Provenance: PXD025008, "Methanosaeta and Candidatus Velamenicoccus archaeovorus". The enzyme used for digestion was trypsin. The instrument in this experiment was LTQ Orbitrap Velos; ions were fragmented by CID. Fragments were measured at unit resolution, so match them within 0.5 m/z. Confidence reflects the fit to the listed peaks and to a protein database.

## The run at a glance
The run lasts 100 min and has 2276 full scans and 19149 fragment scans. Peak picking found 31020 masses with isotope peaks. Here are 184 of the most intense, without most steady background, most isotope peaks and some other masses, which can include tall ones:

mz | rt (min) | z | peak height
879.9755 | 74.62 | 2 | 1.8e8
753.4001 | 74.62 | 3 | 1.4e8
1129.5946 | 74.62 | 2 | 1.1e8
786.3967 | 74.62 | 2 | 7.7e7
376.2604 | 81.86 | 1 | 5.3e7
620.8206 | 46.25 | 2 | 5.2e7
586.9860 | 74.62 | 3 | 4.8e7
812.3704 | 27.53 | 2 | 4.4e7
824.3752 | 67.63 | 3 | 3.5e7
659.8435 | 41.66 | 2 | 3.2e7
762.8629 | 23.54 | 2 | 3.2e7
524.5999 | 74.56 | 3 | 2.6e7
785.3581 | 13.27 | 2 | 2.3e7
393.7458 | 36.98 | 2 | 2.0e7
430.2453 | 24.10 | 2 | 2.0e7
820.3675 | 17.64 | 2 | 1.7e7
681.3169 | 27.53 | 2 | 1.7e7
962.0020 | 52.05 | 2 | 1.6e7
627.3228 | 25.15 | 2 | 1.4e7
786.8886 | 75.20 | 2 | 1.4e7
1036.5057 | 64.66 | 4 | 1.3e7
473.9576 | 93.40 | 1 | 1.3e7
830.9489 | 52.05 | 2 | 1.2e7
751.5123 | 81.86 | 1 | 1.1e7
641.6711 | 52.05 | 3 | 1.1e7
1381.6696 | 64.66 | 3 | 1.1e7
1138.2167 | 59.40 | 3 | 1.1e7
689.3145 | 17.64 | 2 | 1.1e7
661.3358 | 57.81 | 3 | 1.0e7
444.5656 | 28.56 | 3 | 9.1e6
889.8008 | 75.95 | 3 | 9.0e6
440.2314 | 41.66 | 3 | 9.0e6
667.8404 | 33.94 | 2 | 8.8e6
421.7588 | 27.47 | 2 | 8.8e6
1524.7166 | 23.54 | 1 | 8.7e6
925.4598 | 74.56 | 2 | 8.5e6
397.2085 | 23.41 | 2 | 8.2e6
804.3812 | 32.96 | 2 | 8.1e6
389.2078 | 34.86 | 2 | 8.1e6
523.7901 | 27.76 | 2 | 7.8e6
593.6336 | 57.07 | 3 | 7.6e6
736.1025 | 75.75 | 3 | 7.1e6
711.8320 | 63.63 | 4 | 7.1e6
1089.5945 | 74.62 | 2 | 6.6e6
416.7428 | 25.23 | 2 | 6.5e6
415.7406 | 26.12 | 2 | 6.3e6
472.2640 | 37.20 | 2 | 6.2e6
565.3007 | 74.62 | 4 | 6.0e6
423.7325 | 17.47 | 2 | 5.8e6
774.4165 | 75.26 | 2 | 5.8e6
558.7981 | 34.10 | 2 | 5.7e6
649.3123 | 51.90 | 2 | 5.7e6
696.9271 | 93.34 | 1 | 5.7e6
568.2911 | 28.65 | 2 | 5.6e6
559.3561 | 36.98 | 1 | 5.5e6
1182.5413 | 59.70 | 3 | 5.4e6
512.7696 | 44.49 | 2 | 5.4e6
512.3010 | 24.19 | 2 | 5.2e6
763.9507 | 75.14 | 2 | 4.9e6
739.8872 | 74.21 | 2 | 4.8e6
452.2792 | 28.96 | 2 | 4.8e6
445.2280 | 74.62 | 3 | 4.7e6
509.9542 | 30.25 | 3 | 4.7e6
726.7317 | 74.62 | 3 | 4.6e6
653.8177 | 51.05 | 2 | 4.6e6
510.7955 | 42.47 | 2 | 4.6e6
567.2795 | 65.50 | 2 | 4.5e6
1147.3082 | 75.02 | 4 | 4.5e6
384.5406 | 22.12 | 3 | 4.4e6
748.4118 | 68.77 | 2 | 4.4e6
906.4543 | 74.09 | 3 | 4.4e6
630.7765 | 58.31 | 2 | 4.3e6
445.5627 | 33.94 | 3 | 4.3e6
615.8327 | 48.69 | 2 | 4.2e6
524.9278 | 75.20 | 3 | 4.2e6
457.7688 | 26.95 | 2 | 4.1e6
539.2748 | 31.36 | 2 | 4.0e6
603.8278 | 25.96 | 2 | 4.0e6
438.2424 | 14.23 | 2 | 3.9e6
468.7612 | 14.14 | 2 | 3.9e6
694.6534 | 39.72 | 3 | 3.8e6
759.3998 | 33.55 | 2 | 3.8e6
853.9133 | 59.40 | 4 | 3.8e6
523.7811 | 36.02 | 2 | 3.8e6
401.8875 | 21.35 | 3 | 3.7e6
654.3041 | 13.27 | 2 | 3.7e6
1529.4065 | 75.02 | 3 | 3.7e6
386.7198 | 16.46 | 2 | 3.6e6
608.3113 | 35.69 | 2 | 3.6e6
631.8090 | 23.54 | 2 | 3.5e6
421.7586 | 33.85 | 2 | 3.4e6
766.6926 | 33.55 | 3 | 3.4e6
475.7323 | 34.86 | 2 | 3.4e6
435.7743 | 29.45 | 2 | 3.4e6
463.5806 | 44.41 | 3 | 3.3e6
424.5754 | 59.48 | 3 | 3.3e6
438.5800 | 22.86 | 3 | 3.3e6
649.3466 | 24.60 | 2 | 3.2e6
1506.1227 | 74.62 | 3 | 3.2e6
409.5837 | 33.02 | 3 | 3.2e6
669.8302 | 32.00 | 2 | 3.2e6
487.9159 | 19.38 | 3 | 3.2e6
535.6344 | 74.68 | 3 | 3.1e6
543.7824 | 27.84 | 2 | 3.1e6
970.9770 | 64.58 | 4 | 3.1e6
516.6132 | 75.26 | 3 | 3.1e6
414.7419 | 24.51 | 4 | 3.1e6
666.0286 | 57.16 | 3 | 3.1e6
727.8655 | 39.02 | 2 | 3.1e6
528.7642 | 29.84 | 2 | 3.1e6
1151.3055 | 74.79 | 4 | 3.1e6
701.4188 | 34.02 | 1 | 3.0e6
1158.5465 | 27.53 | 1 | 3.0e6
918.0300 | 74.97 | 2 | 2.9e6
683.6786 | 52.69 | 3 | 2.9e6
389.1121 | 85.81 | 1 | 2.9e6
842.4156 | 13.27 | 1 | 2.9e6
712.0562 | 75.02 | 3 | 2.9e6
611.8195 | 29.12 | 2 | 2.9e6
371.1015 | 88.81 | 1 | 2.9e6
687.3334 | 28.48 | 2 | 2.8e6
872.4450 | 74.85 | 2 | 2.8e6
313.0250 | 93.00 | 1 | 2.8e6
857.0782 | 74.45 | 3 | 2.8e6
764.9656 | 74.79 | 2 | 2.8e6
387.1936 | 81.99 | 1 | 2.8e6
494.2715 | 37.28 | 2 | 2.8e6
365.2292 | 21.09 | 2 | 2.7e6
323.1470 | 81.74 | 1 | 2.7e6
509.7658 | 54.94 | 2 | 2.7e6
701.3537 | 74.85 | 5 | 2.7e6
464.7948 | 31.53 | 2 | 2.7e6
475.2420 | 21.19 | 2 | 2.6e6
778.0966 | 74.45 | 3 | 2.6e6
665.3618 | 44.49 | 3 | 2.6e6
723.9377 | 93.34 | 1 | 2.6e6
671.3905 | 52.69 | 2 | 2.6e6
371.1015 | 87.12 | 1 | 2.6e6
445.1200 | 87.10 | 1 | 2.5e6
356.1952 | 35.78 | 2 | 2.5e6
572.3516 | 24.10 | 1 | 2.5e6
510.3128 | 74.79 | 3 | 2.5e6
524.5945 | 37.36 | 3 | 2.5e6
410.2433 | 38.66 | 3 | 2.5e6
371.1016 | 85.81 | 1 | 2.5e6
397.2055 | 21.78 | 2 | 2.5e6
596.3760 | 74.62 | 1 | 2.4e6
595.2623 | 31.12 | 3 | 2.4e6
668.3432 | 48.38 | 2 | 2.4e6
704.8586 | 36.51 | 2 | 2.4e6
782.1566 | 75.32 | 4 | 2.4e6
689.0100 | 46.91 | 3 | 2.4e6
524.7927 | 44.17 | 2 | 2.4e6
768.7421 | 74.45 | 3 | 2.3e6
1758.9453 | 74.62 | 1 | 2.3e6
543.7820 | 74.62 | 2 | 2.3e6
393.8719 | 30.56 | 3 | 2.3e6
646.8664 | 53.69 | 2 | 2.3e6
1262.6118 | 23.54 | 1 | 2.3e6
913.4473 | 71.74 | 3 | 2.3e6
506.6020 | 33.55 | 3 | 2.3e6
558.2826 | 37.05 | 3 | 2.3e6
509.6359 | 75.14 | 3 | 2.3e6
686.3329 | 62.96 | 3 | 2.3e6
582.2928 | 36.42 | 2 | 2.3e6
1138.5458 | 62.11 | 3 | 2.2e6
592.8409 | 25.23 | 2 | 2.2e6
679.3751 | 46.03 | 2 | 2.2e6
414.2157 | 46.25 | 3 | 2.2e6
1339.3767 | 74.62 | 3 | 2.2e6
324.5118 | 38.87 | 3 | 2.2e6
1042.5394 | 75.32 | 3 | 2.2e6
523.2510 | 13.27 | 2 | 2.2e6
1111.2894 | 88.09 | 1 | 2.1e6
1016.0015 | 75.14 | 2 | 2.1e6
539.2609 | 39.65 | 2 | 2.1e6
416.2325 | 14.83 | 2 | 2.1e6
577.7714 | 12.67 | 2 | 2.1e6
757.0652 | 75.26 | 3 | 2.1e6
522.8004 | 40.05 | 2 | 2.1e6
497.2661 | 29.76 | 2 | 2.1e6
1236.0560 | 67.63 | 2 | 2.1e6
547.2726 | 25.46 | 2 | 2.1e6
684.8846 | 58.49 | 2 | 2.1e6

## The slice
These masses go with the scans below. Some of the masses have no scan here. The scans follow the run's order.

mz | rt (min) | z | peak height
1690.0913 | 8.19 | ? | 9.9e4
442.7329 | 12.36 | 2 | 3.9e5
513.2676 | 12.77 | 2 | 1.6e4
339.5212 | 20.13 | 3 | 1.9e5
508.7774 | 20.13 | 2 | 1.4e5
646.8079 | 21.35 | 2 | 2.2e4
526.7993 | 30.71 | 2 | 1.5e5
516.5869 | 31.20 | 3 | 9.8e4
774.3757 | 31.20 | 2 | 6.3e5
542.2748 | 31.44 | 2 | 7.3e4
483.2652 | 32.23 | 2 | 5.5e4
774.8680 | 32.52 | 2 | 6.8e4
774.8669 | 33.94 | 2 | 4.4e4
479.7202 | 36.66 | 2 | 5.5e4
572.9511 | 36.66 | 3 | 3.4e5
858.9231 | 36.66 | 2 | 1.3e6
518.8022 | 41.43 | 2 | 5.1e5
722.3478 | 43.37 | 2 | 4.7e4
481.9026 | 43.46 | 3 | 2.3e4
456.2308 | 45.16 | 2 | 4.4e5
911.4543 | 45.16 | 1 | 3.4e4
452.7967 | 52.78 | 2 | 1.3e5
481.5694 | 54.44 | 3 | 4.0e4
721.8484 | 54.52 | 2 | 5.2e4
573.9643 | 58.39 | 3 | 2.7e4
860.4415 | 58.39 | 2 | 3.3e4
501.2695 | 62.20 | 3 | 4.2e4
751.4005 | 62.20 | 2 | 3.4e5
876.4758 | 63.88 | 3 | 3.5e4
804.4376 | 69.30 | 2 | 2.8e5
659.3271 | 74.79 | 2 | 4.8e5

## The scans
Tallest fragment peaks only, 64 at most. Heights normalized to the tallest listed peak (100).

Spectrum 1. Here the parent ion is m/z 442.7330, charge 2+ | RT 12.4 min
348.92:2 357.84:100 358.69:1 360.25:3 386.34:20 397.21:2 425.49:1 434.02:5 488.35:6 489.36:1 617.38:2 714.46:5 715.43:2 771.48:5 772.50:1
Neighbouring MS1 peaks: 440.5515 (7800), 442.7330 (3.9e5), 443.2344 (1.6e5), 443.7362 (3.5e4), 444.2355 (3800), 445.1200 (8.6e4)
Putative peptide: LGPEQNAR
Posterior probability: 0.99
Fragment assignments: 360.25 y3; 488.35 y4; 617.38 y5; 714.46 y6; 357.84 y6(2+); 771.48 y7; 386.34 y7(2+); 397.21 b4; 348.92 y6-H2O(2+); 434.02 p-H2O(2+); 489.36 y4+i; 715.43 y6+i; 772.50 y7+i

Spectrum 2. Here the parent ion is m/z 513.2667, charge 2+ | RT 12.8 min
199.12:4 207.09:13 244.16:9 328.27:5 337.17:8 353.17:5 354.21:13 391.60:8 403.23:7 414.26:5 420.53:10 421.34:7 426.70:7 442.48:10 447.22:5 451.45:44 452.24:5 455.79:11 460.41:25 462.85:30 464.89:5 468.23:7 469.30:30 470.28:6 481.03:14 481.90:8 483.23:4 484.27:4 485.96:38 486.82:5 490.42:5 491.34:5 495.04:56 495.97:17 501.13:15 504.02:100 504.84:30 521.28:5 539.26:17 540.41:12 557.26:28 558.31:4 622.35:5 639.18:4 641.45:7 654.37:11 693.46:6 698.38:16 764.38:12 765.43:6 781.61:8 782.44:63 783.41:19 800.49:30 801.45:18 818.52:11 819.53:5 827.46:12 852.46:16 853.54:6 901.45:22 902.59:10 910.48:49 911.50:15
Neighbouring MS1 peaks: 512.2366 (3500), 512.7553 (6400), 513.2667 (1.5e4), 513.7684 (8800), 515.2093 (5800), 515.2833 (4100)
Putative peptide: TPEGTAPQKP
Posterior probability: 0.99
Fragment assignments: 244.16 y2; 469.30 y4; 641.45 y6; 698.38 y7; 827.46 y8; 414.26 y8(2+); 462.85 y9(2+); 199.12 b2; 328.27 b3; 557.26 b6; 654.37 b7; 782.44 b8; 910.48 b9; 455.79 b9(2+); 354.21 y3-H2O; 468.23 b5-H2O; 539.26 b6-H2O; 764.38 b8-H2O; 504.02 p-H2O(2+); 470.28 y4+i; 558.31 b6+i; 783.41 b8+i; 911.50 b9+i

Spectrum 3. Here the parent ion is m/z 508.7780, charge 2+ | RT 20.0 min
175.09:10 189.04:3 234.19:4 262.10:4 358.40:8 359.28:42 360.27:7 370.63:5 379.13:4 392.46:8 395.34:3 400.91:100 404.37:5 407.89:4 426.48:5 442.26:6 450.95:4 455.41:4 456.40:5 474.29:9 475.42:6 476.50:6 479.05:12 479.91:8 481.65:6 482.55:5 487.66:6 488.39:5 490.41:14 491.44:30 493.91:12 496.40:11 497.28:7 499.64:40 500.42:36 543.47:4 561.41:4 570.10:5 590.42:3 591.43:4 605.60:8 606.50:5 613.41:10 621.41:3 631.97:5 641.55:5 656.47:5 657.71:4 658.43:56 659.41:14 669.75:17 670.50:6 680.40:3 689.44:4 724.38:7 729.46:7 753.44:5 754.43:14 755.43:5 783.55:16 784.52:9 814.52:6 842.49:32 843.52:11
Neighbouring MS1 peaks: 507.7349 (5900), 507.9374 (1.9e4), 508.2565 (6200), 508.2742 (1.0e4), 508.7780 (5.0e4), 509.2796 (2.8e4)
Putative peptide: SEGIRDAIR
Posterior probability: 0.95
Fragment assignments: 175.09 y1; 359.28 y3; 474.29 y4; 400.91 y7(2+); 543.47 b5; 658.43 b6; 729.46 b7; 842.49 b8; 613.41 y5-NH3; 783.55 y7-NH3; 189.04 a2; 814.52 a8; 499.64 p-H2O(2+); 360.27 y3+i; 659.41 b6+i; 784.52 y7-NH3+i; 843.52 b8+i

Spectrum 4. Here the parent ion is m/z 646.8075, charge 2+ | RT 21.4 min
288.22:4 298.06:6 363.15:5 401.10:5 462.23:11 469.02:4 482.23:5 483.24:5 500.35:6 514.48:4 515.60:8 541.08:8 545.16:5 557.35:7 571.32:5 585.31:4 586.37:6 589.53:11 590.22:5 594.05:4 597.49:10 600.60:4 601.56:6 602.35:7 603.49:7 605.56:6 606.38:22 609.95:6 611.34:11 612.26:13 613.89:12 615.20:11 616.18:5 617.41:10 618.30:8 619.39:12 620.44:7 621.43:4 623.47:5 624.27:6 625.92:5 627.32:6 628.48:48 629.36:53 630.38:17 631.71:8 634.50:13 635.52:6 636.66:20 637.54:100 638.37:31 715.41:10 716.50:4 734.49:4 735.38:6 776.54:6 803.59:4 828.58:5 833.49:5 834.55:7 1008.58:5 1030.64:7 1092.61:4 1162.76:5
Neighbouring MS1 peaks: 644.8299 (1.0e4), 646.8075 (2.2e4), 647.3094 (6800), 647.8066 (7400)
Putative peptide: no reliable match

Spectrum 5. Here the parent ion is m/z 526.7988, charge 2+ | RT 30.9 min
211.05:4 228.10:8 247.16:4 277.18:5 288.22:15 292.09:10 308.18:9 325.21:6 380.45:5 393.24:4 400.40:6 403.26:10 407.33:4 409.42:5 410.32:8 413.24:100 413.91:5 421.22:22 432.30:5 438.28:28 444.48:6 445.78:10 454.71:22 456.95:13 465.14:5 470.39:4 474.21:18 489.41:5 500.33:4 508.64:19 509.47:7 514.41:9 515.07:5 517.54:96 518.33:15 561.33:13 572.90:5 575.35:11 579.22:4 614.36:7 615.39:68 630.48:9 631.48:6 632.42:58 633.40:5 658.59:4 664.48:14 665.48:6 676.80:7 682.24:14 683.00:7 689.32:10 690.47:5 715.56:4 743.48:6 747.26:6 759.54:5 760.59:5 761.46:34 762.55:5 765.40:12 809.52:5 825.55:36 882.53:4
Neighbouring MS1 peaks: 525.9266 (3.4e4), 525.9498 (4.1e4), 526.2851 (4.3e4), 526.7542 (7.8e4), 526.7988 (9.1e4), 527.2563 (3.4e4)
Putative peptide: INPLPPVM[Oxidation]R
Posterior probability: 0.95
Fragment assignments: 421.22 y3; 615.39 y5; 825.55 y7; 413.24 y7(2+); 470.39 y8(2+); 228.10 b2; 325.21 b3; 438.28 b4; 632.42 b6; 403.26 y3-H2O; 500.33 y4-H2O; 211.05 b2-NH3; 308.18 b3-NH3; 614.36 b6-H2O; 410.32 a4; 517.54 p-H2O(2+); 633.40 b6+i

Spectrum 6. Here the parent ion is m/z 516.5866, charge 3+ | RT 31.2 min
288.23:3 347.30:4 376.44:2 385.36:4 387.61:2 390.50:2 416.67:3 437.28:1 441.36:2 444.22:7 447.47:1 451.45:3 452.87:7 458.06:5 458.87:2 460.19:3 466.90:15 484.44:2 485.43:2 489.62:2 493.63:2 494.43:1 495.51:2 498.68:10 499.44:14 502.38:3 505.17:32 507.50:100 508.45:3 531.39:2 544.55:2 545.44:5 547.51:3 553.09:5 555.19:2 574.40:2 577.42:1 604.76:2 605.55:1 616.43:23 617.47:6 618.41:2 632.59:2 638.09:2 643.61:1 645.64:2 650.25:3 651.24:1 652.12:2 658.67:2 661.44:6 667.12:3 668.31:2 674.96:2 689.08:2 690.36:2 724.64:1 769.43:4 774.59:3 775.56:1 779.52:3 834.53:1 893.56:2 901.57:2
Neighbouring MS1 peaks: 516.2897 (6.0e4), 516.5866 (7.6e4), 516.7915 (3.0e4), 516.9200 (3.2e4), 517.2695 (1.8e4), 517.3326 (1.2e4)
Putative peptide: NTNNPNNYADIAVK
Posterior probability: 0.90
Fragment assignments: 545.44 y5; 616.43 y6; 779.52 y7; 893.56 y8; 444.22 b4; 769.43 b7; 466.90 b8(2+); 502.38 b9(2+); 617.47 y6+i

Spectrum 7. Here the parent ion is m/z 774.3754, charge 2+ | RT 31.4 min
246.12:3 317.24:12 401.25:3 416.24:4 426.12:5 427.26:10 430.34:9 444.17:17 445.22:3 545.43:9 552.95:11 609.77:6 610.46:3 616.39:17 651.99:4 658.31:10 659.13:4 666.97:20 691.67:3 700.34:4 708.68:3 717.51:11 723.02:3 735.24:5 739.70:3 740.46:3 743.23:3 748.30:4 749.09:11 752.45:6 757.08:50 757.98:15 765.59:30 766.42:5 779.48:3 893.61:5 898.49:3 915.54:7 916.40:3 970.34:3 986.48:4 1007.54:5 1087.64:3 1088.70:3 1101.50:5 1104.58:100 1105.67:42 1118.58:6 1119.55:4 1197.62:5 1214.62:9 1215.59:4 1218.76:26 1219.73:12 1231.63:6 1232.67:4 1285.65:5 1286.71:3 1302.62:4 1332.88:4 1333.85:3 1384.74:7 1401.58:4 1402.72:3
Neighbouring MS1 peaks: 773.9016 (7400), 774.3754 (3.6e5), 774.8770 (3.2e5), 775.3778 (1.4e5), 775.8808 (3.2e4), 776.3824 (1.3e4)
The same neutral mass as scan 6, at another charge and at about the same time. Recurring here: that scan's b4, y5, y6, y7 and y8.
Putative peptide: NTNNPNNYADIAVK
Posterior probability: 0.99
Fragment assignments: 246.12 y2; 317.24 y3; 430.34 y4; 545.43 y5; 616.39 y6; 779.48 y7; 893.61 y8; 1007.54 y9; 1104.58 y10; 552.95 y10(2+); 1218.76 y11; 666.97 y12(2+); 717.51 y13(2+); 444.17 b4; 1118.58 b10; 1231.63 b11; 1302.62 b12; 1401.58 b13; 1087.64 y10-NH3; 426.12 b4-H2O; 427.26 b4-NH3; 752.45 b7-NH3; 915.54 b8-NH3; 986.48 b9-NH3; 1101.50 b10-NH3; 1214.62 b11-NH3; 1285.65 b12-NH3; 1384.74 b13-NH3; 416.24 a4; 658.31 y12-H2O(2+) or y12-NH3(2+); 765.59 p-H2O(2+); 445.22 b4+i; 916.40 b8-NH3+i; 1105.67 y10+i; 1119.55 b10+i; 1215.59 b11-NH3+i; 1219.73 y11+i; 1232.67 b11+i; 1286.71 b12-NH3+i; 1402.72 b13+i

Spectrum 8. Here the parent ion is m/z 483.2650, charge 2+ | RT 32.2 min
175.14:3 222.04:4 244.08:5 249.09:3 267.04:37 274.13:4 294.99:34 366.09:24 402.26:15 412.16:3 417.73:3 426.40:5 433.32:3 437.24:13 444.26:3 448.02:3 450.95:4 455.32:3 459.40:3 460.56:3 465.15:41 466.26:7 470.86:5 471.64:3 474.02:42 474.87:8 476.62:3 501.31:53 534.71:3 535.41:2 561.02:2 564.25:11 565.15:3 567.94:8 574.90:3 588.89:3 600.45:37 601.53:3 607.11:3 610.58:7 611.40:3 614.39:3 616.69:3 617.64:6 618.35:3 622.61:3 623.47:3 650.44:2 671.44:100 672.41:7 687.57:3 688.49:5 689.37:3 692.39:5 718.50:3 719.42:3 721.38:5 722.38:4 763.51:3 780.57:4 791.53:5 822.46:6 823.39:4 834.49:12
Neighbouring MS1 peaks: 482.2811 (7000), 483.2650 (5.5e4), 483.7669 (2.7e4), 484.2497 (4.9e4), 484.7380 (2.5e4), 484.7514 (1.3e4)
Putative peptide: MYAVVQVR
Posterior probability: 0.99
Fragment assignments: 175.14 y1; 274.13 y2; 402.26 y3; 501.31 y4; 600.45 y5; 671.44 y6; 834.49 y7; 294.99 b2; 366.09 b3; 465.15 b4; 564.25 b5; 692.39 b6; 791.53 b7; 267.04 a2; 437.24 a4; 474.02 p-H2O(2+); 466.26 b4+i; 565.15 b5+i; 601.53 y5+i; 672.41 y6+i

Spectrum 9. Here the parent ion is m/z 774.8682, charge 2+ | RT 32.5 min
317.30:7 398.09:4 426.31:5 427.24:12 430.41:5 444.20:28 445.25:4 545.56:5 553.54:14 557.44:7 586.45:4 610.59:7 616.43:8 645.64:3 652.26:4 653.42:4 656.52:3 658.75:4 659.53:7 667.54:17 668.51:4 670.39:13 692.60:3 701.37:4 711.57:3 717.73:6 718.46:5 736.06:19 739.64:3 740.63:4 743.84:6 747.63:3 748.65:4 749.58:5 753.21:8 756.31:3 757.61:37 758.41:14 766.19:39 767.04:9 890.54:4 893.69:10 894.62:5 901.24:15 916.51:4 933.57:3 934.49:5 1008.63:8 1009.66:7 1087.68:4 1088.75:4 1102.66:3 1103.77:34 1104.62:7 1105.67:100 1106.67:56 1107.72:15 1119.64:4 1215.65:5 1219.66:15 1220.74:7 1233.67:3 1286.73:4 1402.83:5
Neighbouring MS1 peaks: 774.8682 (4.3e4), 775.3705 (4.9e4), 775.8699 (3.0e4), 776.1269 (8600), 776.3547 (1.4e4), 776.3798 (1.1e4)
Compared with scan 6, the neutral mass is about 0.98 Da heavier. Recurring here: scan 6's b4, y6 and y8.
Putative peptide: NTNNPN[Deamidated]NYADIAVK
Posterior probability: 0.70
Other contenders: NTNNPNN[Deamidated]YADIAVK (prob. 0.30)
Positional isomers that this scan does not fully resolve.
Fragment assignments under the best match: 317.30 y3; 430.41 y4; 616.43 y6; 893.69 y8; 1008.63 y9; 1105.67 y10; 553.54 y10(2+); 1219.66 y11; 667.54 y12(2+); 444.20 b4; 933.57 b8; 1119.64 b10; 1402.83 b13; 1087.68 y10-H2O; 426.31 b4-H2O; 427.24 b4-NH3; 916.51 b8-NH3; 1215.65 b11-NH3; 766.19 p-H2O(2+); 445.25 b4+i; 894.62 y8+i; 1106.67 y10+i; 1220.74 y11+i

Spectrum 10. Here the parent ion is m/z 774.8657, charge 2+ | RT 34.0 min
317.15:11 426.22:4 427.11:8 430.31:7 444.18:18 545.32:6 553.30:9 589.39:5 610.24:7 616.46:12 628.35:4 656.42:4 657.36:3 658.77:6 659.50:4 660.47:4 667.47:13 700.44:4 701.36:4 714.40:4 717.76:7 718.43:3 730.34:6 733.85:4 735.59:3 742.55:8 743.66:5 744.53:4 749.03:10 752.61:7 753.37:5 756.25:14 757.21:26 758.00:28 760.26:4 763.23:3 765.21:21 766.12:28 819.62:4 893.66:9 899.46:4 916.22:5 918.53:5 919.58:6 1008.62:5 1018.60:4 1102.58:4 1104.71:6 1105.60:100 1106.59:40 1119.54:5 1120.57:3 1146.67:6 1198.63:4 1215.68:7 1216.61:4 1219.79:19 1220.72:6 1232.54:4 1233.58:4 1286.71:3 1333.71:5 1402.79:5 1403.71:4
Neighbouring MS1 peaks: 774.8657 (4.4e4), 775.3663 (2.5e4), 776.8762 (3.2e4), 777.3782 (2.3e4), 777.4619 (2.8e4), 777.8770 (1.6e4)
Against scan 6, this peptide measures about 0.98 Da heavier. Recurring here: scan 6's b4, y5, y6 and y8.
Putative peptide: NTNNPN[Deamidated]NYADIAVK
Posterior probability: 0.95
Fragment assignments: 317.15 y3; 430.31 y4; 545.32 y5; 616.46 y6; 893.66 y8; 1008.62 y9; 1105.60 y10; 553.30 y10(2+); 1219.79 y11; 1333.71 y12; 667.47 y12(2+); 444.18 b4; 656.42 b6; 1119.54 b10; 1232.54 b11; 1402.79 b13; 426.22 b4-H2O; 427.11 b4-NH3; 916.22 b8-NH3; 628.35 a6; 766.12 p-H2O(2+); 1106.59 y10+i; 1120.57 b10+i; 1220.72 y11+i; 1403.71 b13+i

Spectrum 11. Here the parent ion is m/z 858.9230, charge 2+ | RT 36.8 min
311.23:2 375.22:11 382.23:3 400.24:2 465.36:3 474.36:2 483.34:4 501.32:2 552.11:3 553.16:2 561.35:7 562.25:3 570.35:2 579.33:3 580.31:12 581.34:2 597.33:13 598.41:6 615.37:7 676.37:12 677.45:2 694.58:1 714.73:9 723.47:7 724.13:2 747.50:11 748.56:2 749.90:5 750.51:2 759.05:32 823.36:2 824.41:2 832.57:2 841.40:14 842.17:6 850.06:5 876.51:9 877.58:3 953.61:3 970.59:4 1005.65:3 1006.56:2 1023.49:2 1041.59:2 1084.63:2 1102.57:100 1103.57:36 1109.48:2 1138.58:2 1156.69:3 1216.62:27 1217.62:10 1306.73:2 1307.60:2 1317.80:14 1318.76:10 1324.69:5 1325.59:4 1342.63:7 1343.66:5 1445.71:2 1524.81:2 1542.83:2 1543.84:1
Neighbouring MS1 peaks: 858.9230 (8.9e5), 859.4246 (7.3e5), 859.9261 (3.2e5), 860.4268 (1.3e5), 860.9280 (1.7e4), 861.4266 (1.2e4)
Putative peptide: SLAGATNPEEADSVSIR
Posterior probability: 0.99
Fragment assignments: 375.22 y3; 474.36 y4; 561.35 y5; 676.37 y6; 747.50 y7; 876.51 y8; 1005.65 y9; 1102.57 y10; 1216.62 y11; 1317.80 y12; 1445.71 y14; 723.47 y14(2+); 759.05 y15(2+); 400.24 b5; 501.32 b6; 615.37 b7; 841.40 b9; 970.59 b10; 1041.59 b11; 1156.69 b12; 1342.63 b14; 1542.83 b16; 749.90 y15-H2O(2+); 311.23 b4-H2O; 382.23 b5-H2O; 483.34 b6-H2O; 597.33 b7-H2O; 1023.49 b11-H2O; 1138.58 b12-H2O; 1324.69 b14-H2O; 1524.81 b16-H2O; 850.06 p-H2O(2+); 562.25 y5+i; 677.45 y6+i; 748.56 y7+i; 877.58 y8+i; 1006.56 y9+i; 1103.57 y10+i; 1217.62 y11+i; 1318.76 y12+i; 1343.66 b14+i; 1543.84 b16+i

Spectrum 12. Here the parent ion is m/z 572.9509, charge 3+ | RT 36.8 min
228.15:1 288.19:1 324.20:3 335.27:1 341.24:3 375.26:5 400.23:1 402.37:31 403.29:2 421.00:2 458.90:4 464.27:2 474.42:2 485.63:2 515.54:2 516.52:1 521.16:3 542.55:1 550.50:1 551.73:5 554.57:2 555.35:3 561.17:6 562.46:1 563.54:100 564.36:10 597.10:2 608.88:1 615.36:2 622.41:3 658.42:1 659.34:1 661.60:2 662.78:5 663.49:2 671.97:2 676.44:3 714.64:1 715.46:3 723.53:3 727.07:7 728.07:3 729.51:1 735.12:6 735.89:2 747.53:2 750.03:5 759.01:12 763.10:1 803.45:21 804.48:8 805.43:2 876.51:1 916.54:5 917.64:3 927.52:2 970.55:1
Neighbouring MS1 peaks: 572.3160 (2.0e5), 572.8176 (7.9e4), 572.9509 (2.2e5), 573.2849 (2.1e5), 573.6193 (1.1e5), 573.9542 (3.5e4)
The same neutral mass as scan 11, at another charge and at about the same time. Shared peaks include scan 11's b7, y3, y5, y6, y14(2+) and y15(2+).
Putative peptide: SLAGATNPEEADSVSIR
Posterior probability: 0.90
Fragment assignments: 375.26 y3; 561.17 y5; 676.44 y6; 551.73 y10(2+); 723.53 y14(2+); 759.01 y15(2+); 615.36 b7; 622.41 b13(2+); 671.97 b14(2+); 715.46 b15(2+); 662.78 b14-H2O(2+)

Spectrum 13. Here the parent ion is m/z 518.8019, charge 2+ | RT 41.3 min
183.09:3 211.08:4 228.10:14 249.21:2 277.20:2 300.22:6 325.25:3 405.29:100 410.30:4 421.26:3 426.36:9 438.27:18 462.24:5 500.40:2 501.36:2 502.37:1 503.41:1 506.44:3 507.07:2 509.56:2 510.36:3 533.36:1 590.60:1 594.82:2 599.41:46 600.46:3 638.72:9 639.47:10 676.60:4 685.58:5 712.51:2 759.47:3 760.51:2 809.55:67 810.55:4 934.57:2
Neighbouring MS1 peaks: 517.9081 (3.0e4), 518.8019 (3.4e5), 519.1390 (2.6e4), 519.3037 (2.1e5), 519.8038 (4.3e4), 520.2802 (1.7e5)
Against scan 5, the neutral mass is about 15.99 Da lighter. Shared peaks include that scan's b2, b3 and b4. Shifted by that mass, divided by the ion's charge: scan 5's y3 to 405.29, y5 to 599.41, y7 to 809.55, y8(2+) to 462.24.
Putative peptide: INPLPPVMR
Posterior probability: 0.99
Fragment assignments: 405.29 y3; 599.41 y5; 300.22 y5(2+); 712.51 y6; 809.55 y7; 462.24 y8(2+); 228.10 b2; 325.25 b3; 438.27 b4; 211.08 b2-NH3; 421.26 b4-NH3; 410.30 a4; 600.46 y5+i; 810.55 y7+i

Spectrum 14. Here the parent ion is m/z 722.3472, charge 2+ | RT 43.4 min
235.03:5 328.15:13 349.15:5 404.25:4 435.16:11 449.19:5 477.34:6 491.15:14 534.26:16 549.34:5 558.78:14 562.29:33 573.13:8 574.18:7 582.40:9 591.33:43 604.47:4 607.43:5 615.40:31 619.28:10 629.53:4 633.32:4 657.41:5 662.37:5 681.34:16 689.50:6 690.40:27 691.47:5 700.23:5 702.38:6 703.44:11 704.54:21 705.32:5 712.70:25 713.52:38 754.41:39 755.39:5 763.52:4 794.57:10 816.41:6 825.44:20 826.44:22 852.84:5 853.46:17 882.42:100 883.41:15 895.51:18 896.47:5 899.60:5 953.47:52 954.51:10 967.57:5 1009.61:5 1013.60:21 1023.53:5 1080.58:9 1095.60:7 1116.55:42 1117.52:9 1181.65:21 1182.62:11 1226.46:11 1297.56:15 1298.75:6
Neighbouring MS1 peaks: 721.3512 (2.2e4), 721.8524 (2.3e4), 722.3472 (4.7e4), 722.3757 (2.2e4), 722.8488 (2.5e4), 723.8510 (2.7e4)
Putative peptide: DVIYAGAYNQMAK
Posterior probability: 0.99
Fragment assignments: 349.15 y3; 591.33 y5; 754.41 y6; 825.44 y7; 882.42 y8; 953.47 y9; 1116.55 y10; 558.78 y10(2+); 615.40 y11(2+); 328.15 b3; 491.15 b4; 562.29 b5; 619.28 b6; 690.40 b7; 853.46 b8; 967.57 b9; 1095.60 b10; 1226.46 b11; 1297.56 b12; 534.26 a5; 662.37 a7; 713.52 p-H2O(2+); 691.47 b7+i; 755.39 y6+i; 883.41 y8+i; 954.51 y9+i; 1117.52 y10+i; 1298.75 b12+i

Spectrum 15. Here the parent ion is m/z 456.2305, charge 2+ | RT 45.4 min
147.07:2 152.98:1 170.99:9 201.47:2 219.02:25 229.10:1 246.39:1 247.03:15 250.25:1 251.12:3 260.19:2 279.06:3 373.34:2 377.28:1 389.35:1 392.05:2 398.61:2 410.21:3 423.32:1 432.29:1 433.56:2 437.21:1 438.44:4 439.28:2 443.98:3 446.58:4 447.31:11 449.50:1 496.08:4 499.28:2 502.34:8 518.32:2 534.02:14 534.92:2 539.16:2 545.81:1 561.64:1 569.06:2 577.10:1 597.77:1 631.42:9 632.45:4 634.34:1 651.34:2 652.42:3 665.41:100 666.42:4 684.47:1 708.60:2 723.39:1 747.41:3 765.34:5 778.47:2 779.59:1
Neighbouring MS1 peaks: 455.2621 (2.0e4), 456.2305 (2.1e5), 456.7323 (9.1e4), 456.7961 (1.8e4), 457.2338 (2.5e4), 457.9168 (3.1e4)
Putative peptide: DMYEIIK
Posterior probability: 0.99
Fragment assignments: 373.34 y3; 502.34 y4; 665.41 y5; 247.03 b2; 410.21 b3; 652.42 b5; 765.34 b6; 392.05 b3-H2O; 747.41 b6-H2O; 219.02 a2; 447.31 p-H2O(2+); 666.42 y5+i

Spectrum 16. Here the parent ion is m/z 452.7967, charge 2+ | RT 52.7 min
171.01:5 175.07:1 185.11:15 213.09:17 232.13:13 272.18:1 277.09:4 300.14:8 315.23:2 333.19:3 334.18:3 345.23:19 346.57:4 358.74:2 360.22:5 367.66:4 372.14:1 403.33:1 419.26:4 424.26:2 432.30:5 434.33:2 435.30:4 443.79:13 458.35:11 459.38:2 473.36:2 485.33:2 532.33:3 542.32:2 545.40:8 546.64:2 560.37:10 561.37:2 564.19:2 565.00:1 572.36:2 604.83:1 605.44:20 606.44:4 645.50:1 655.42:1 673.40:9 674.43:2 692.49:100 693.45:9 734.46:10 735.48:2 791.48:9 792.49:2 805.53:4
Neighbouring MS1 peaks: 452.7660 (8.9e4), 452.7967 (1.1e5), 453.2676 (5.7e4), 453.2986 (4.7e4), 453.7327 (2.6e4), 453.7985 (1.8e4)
Putative peptide: VLFLVSVK
Posterior probability: 0.99
Fragment assignments: 333.19 y3; 432.30 y4; 545.40 y5; 692.49 y6; 805.53 y7; 213.09 b2; 360.22 b3; 473.36 b4; 572.36 b5; 185.11 a2; 443.79 p-H2O(2+); 693.45 y6+i

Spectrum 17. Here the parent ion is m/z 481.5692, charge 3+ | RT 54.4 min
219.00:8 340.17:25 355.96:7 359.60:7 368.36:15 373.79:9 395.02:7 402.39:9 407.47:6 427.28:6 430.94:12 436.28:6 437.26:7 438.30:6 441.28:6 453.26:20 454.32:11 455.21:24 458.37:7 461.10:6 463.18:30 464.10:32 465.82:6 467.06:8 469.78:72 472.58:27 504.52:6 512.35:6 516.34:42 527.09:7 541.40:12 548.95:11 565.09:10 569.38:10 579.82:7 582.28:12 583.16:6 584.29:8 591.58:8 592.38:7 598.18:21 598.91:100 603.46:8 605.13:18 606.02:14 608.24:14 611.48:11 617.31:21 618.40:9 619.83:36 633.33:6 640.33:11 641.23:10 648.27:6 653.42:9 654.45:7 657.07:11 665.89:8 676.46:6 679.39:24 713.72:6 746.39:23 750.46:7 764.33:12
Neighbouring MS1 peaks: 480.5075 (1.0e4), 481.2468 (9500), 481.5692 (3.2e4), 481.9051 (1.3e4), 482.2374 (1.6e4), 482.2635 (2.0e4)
Putative peptide: GFTTEDIYNNLR
Posterior probability: 0.99
Fragment assignments: 402.39 y3; 516.34 y4; 679.39 y5; 619.83 y10(2+); 764.33 b7; 464.10 b8(2+); 569.38 y9(2+) or b10-H2O(2+)

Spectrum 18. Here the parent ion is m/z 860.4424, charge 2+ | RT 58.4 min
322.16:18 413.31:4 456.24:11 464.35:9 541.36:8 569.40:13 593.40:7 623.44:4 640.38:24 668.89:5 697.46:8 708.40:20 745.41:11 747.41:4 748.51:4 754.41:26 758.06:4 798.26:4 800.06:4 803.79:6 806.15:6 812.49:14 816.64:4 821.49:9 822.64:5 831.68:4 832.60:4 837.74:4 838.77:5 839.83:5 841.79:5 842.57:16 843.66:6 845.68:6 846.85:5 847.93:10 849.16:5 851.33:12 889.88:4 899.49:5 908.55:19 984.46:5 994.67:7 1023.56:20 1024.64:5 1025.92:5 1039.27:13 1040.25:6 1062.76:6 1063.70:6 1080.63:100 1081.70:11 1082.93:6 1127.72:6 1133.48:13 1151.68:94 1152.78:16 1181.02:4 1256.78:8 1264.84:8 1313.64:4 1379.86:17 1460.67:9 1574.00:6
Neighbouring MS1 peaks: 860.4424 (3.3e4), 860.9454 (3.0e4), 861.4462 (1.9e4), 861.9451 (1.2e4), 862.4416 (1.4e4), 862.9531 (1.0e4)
Putative peptide: IVQDIAGDSIDEGFLK
Posterior probability: 0.99
Fragment assignments: 464.35 y4; 593.40 y5; 708.40 y6; 821.49 y7; 908.55 y8; 1023.56 y9; 1080.63 y10; 1151.68 y11; 1264.84 y12; 1379.86 y13; 754.41 y14(2+); 456.24 b4; 569.40 b5; 640.38 b6; 697.46 b7; 812.49 b8; 899.49 b9; 1127.72 b11; 1256.78 b12; 1313.64 b13; 1460.67 b14; 745.41 y14-H2O(2+); 623.44 b6-NH3; 994.67 b10-H2O; 541.36 a5; 851.33 p-H2O(2+); 822.64 y7+i; 1024.64 y9+i; 1081.70 y10+i; 1152.78 y11+i

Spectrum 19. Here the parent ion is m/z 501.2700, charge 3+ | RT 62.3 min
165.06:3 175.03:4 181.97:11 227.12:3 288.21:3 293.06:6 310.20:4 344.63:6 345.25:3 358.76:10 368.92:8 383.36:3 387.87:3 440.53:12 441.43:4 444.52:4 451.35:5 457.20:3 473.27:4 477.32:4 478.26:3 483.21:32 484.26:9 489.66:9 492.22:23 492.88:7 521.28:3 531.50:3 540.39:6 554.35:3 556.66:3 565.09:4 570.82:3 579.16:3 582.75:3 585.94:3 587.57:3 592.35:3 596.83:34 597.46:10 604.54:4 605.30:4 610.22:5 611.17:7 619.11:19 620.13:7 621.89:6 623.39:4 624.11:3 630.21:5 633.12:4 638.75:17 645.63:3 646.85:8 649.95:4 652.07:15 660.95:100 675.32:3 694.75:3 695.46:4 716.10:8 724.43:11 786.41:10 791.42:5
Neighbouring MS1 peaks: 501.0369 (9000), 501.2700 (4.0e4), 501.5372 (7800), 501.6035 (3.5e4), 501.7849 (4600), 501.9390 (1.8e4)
Putative peptide: LKDYPVYSLIQY
Posterior probability: 0.95
Fragment assignments: 181.97 y1; 310.20 y2; 623.39 y5; 786.41 y6; 716.10 b6; 358.76 b6(2+); 440.53 b7(2+); 596.83 b10(2+); 660.95 b11(2+); 652.07 b11-H2O(2+); 492.22 a4

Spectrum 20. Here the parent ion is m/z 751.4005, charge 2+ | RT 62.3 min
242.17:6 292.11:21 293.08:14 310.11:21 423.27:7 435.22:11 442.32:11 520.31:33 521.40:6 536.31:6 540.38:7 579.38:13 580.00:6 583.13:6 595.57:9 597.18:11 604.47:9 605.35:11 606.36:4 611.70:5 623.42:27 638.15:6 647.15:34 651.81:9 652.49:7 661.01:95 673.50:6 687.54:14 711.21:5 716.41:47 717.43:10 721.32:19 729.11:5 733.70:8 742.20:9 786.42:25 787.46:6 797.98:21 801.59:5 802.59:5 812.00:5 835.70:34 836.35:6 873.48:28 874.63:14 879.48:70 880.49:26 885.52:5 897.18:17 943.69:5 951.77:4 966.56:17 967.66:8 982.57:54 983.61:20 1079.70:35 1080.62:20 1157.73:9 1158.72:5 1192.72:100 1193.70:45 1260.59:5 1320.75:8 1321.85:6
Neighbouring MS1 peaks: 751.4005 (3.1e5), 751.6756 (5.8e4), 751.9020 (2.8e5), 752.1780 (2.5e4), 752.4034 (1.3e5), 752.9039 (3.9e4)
Same neutral mass as scan 19, in a different charge state and at about the same time. Recurring here: scan 19's b6, b11(2+), y2, y5 and y6.
Putative peptide: LKDYPVYSLIQY
Posterior probability: 0.99
Fragment assignments: 310.11 y2; 423.27 y3; 536.31 y4; 623.42 y5; 786.42 y6; 885.52 y7; 982.57 y8; 1260.59 y10; 242.17 b2; 520.31 b4; 716.41 b6; 879.48 b7; 966.56 b8; 1079.70 b9; 540.38 b9(2+); 1192.72 b10; 1320.75 b11; 661.01 b11(2+); 292.11 y2-H2O; 605.35 y5-H2O; 521.40 b4+i; 717.43 b6+i; 787.46 y6+i; 880.49 b7+i; 967.66 b8+i; 983.61 y8+i; 1080.62 b9+i; 1193.70 b10+i; 1321.85 b11+i

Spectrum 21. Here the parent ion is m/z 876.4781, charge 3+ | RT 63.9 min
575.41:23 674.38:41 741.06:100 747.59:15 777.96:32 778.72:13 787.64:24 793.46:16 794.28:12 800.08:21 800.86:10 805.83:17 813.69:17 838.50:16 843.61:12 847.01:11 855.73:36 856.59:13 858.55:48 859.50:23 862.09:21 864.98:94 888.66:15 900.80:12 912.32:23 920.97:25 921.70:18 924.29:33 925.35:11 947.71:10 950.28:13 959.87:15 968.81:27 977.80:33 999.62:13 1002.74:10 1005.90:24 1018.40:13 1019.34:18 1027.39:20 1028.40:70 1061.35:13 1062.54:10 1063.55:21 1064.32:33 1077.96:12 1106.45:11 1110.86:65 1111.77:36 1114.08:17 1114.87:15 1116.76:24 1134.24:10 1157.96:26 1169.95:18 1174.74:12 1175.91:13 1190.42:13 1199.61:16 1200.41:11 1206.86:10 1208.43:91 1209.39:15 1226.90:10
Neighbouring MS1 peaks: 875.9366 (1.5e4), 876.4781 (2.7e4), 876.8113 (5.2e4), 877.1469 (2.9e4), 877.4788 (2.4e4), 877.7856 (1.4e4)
Putative peptide: VLTSTAGVVHIQASFNNTIVTIADR
Posterior probability: 0.99
Fragment assignments: 575.41 y5; 674.38 y6; 787.64 y7; 888.66 y8; 1002.74 y9; 1116.76 y10; 900.80 y16(2+); 950.28 y17(2+); 999.62 y18(2+); 1028.40 y19(2+); 1157.96 y22(2+); 1208.43 y23(2+); 1206.86 b12; 813.69 b16(2+); 977.80 b19(2+); 1027.39 b20(2+); 1077.96 b21(2+); 1134.24 b22(2+); 1169.95 b23(2+)

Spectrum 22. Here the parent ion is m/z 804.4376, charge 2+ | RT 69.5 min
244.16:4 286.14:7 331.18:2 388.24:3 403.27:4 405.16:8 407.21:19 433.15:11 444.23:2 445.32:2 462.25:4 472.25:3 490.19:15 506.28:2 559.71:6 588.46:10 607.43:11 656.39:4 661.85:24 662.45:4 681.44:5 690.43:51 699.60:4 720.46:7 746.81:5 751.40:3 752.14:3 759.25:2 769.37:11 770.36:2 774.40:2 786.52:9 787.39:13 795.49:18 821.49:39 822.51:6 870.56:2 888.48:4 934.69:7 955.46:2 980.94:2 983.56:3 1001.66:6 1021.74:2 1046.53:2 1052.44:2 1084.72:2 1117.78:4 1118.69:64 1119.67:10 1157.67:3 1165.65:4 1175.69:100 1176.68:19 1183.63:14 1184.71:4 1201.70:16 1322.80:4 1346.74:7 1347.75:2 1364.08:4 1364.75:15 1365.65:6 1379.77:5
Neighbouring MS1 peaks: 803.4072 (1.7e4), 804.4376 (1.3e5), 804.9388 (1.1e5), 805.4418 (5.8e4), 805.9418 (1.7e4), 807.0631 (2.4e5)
Putative peptide: DLGFGPSITLTVYPK
Posterior probability: 0.99
Fragment assignments: 244.16 y2; 407.21 y3; 506.28 y4; 607.43 y5; 720.46 y6; 821.49 y7; 934.69 y8; 1021.74 y9; 1118.69 y10; 1175.69 y11; 588.46 y11(2+); 1322.80 y12; 661.85 y12(2+); 1379.77 y13; 690.43 y13(2+); 286.14 b3; 433.15 b4; 490.19 b5; 787.39 b8; 888.48 b9; 1001.66 b10; 1201.70 b12; 1364.75 b13; 1157.67 y11-H2O; 472.25 b5-H2O; 656.39 b7-H2O; 769.37 b8-H2O; 870.56 b9-H2O; 983.56 b10-H2O; 1084.72 b11-H2O; 1183.63 b12-H2O; 1346.74 b13-H2O; 405.16 a4; 462.25 a5; 795.49 p-H2O(2+); 822.51 y7+i; 1119.67 y10+i; 1176.68 y11+i; 1184.71 b12-H2O+i; 1365.65 b13+i

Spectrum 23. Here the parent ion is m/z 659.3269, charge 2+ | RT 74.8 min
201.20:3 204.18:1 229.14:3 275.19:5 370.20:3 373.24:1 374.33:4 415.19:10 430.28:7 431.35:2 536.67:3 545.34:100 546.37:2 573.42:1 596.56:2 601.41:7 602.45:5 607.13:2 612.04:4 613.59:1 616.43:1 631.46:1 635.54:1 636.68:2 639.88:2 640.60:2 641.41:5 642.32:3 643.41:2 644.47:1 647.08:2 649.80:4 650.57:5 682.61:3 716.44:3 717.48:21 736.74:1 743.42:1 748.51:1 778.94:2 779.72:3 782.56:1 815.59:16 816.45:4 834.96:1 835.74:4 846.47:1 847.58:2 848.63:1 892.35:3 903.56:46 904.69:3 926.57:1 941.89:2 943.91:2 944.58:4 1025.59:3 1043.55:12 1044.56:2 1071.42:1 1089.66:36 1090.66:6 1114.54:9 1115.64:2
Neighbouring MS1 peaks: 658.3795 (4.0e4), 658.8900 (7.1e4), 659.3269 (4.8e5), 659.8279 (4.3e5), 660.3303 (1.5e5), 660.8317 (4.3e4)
Putative peptide: DIWWDDLVAGK
Posterior probability: 0.99
Fragment assignments: 204.18 y2; 275.19 y3; 374.33 y4; 717.48 y7; 903.56 y8; 1089.66 y9; 545.34 y9(2+); 229.14 b2; 415.19 b3; 601.41 b4; 716.44 b5; 944.58 b7; 1043.55 b8; 1114.54 b9; 1025.59 b8-H2O; 201.20 a2; 650.57 p-H2O(2+); 904.69 y8+i; 1044.56 b8+i; 1090.66 y9+i; 1115.64 b9+i

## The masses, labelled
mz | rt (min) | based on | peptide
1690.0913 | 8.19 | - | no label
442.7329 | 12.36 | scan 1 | LGPEQNAR
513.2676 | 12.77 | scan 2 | TPEGTAPQKP
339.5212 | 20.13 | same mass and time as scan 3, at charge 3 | SEGIRDAIR
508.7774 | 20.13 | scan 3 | SEGIRDAIR
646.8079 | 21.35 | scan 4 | no label
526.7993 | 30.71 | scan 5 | INPLPPVM[Oxidation]R
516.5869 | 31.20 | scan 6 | NTNNPNNYADIAVK
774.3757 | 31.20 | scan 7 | NTNNPNNYADIAVK
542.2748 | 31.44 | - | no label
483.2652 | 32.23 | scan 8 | MYAVVQVR
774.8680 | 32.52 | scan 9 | NTNNPN[Deamidated]NYADIAVK (site uncertain)
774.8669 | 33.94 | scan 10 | NTNNPN[Deamidated]NYADIAVK
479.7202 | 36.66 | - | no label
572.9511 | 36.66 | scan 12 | SLAGATNPEEADSVSIR
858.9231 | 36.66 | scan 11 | SLAGATNPEEADSVSIR
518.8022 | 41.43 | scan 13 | INPLPPVMR
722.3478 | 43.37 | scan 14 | DVIYAGAYNQMAK
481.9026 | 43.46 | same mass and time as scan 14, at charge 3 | DVIYAGAYNQMAK
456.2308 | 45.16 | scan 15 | DMYEIIK
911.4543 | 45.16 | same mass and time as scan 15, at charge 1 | DMYEIIK
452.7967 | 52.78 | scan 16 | VLFLVSVK
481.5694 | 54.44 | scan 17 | GFTTEDIYNNLR
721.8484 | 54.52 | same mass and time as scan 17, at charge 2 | GFTTEDIYNNLR
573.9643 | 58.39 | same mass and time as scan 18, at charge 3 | IVQDIAGDSIDEGFLK
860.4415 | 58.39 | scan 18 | IVQDIAGDSIDEGFLK
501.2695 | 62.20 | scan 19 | LKDYPVYSLIQY
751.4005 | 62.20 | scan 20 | LKDYPVYSLIQY
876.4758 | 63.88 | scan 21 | VLTSTAGVVHIQASFNNTIVTIADR
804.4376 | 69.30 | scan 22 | DLGFGPSITLTVYPK
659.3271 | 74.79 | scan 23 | DIWWDDLVAGK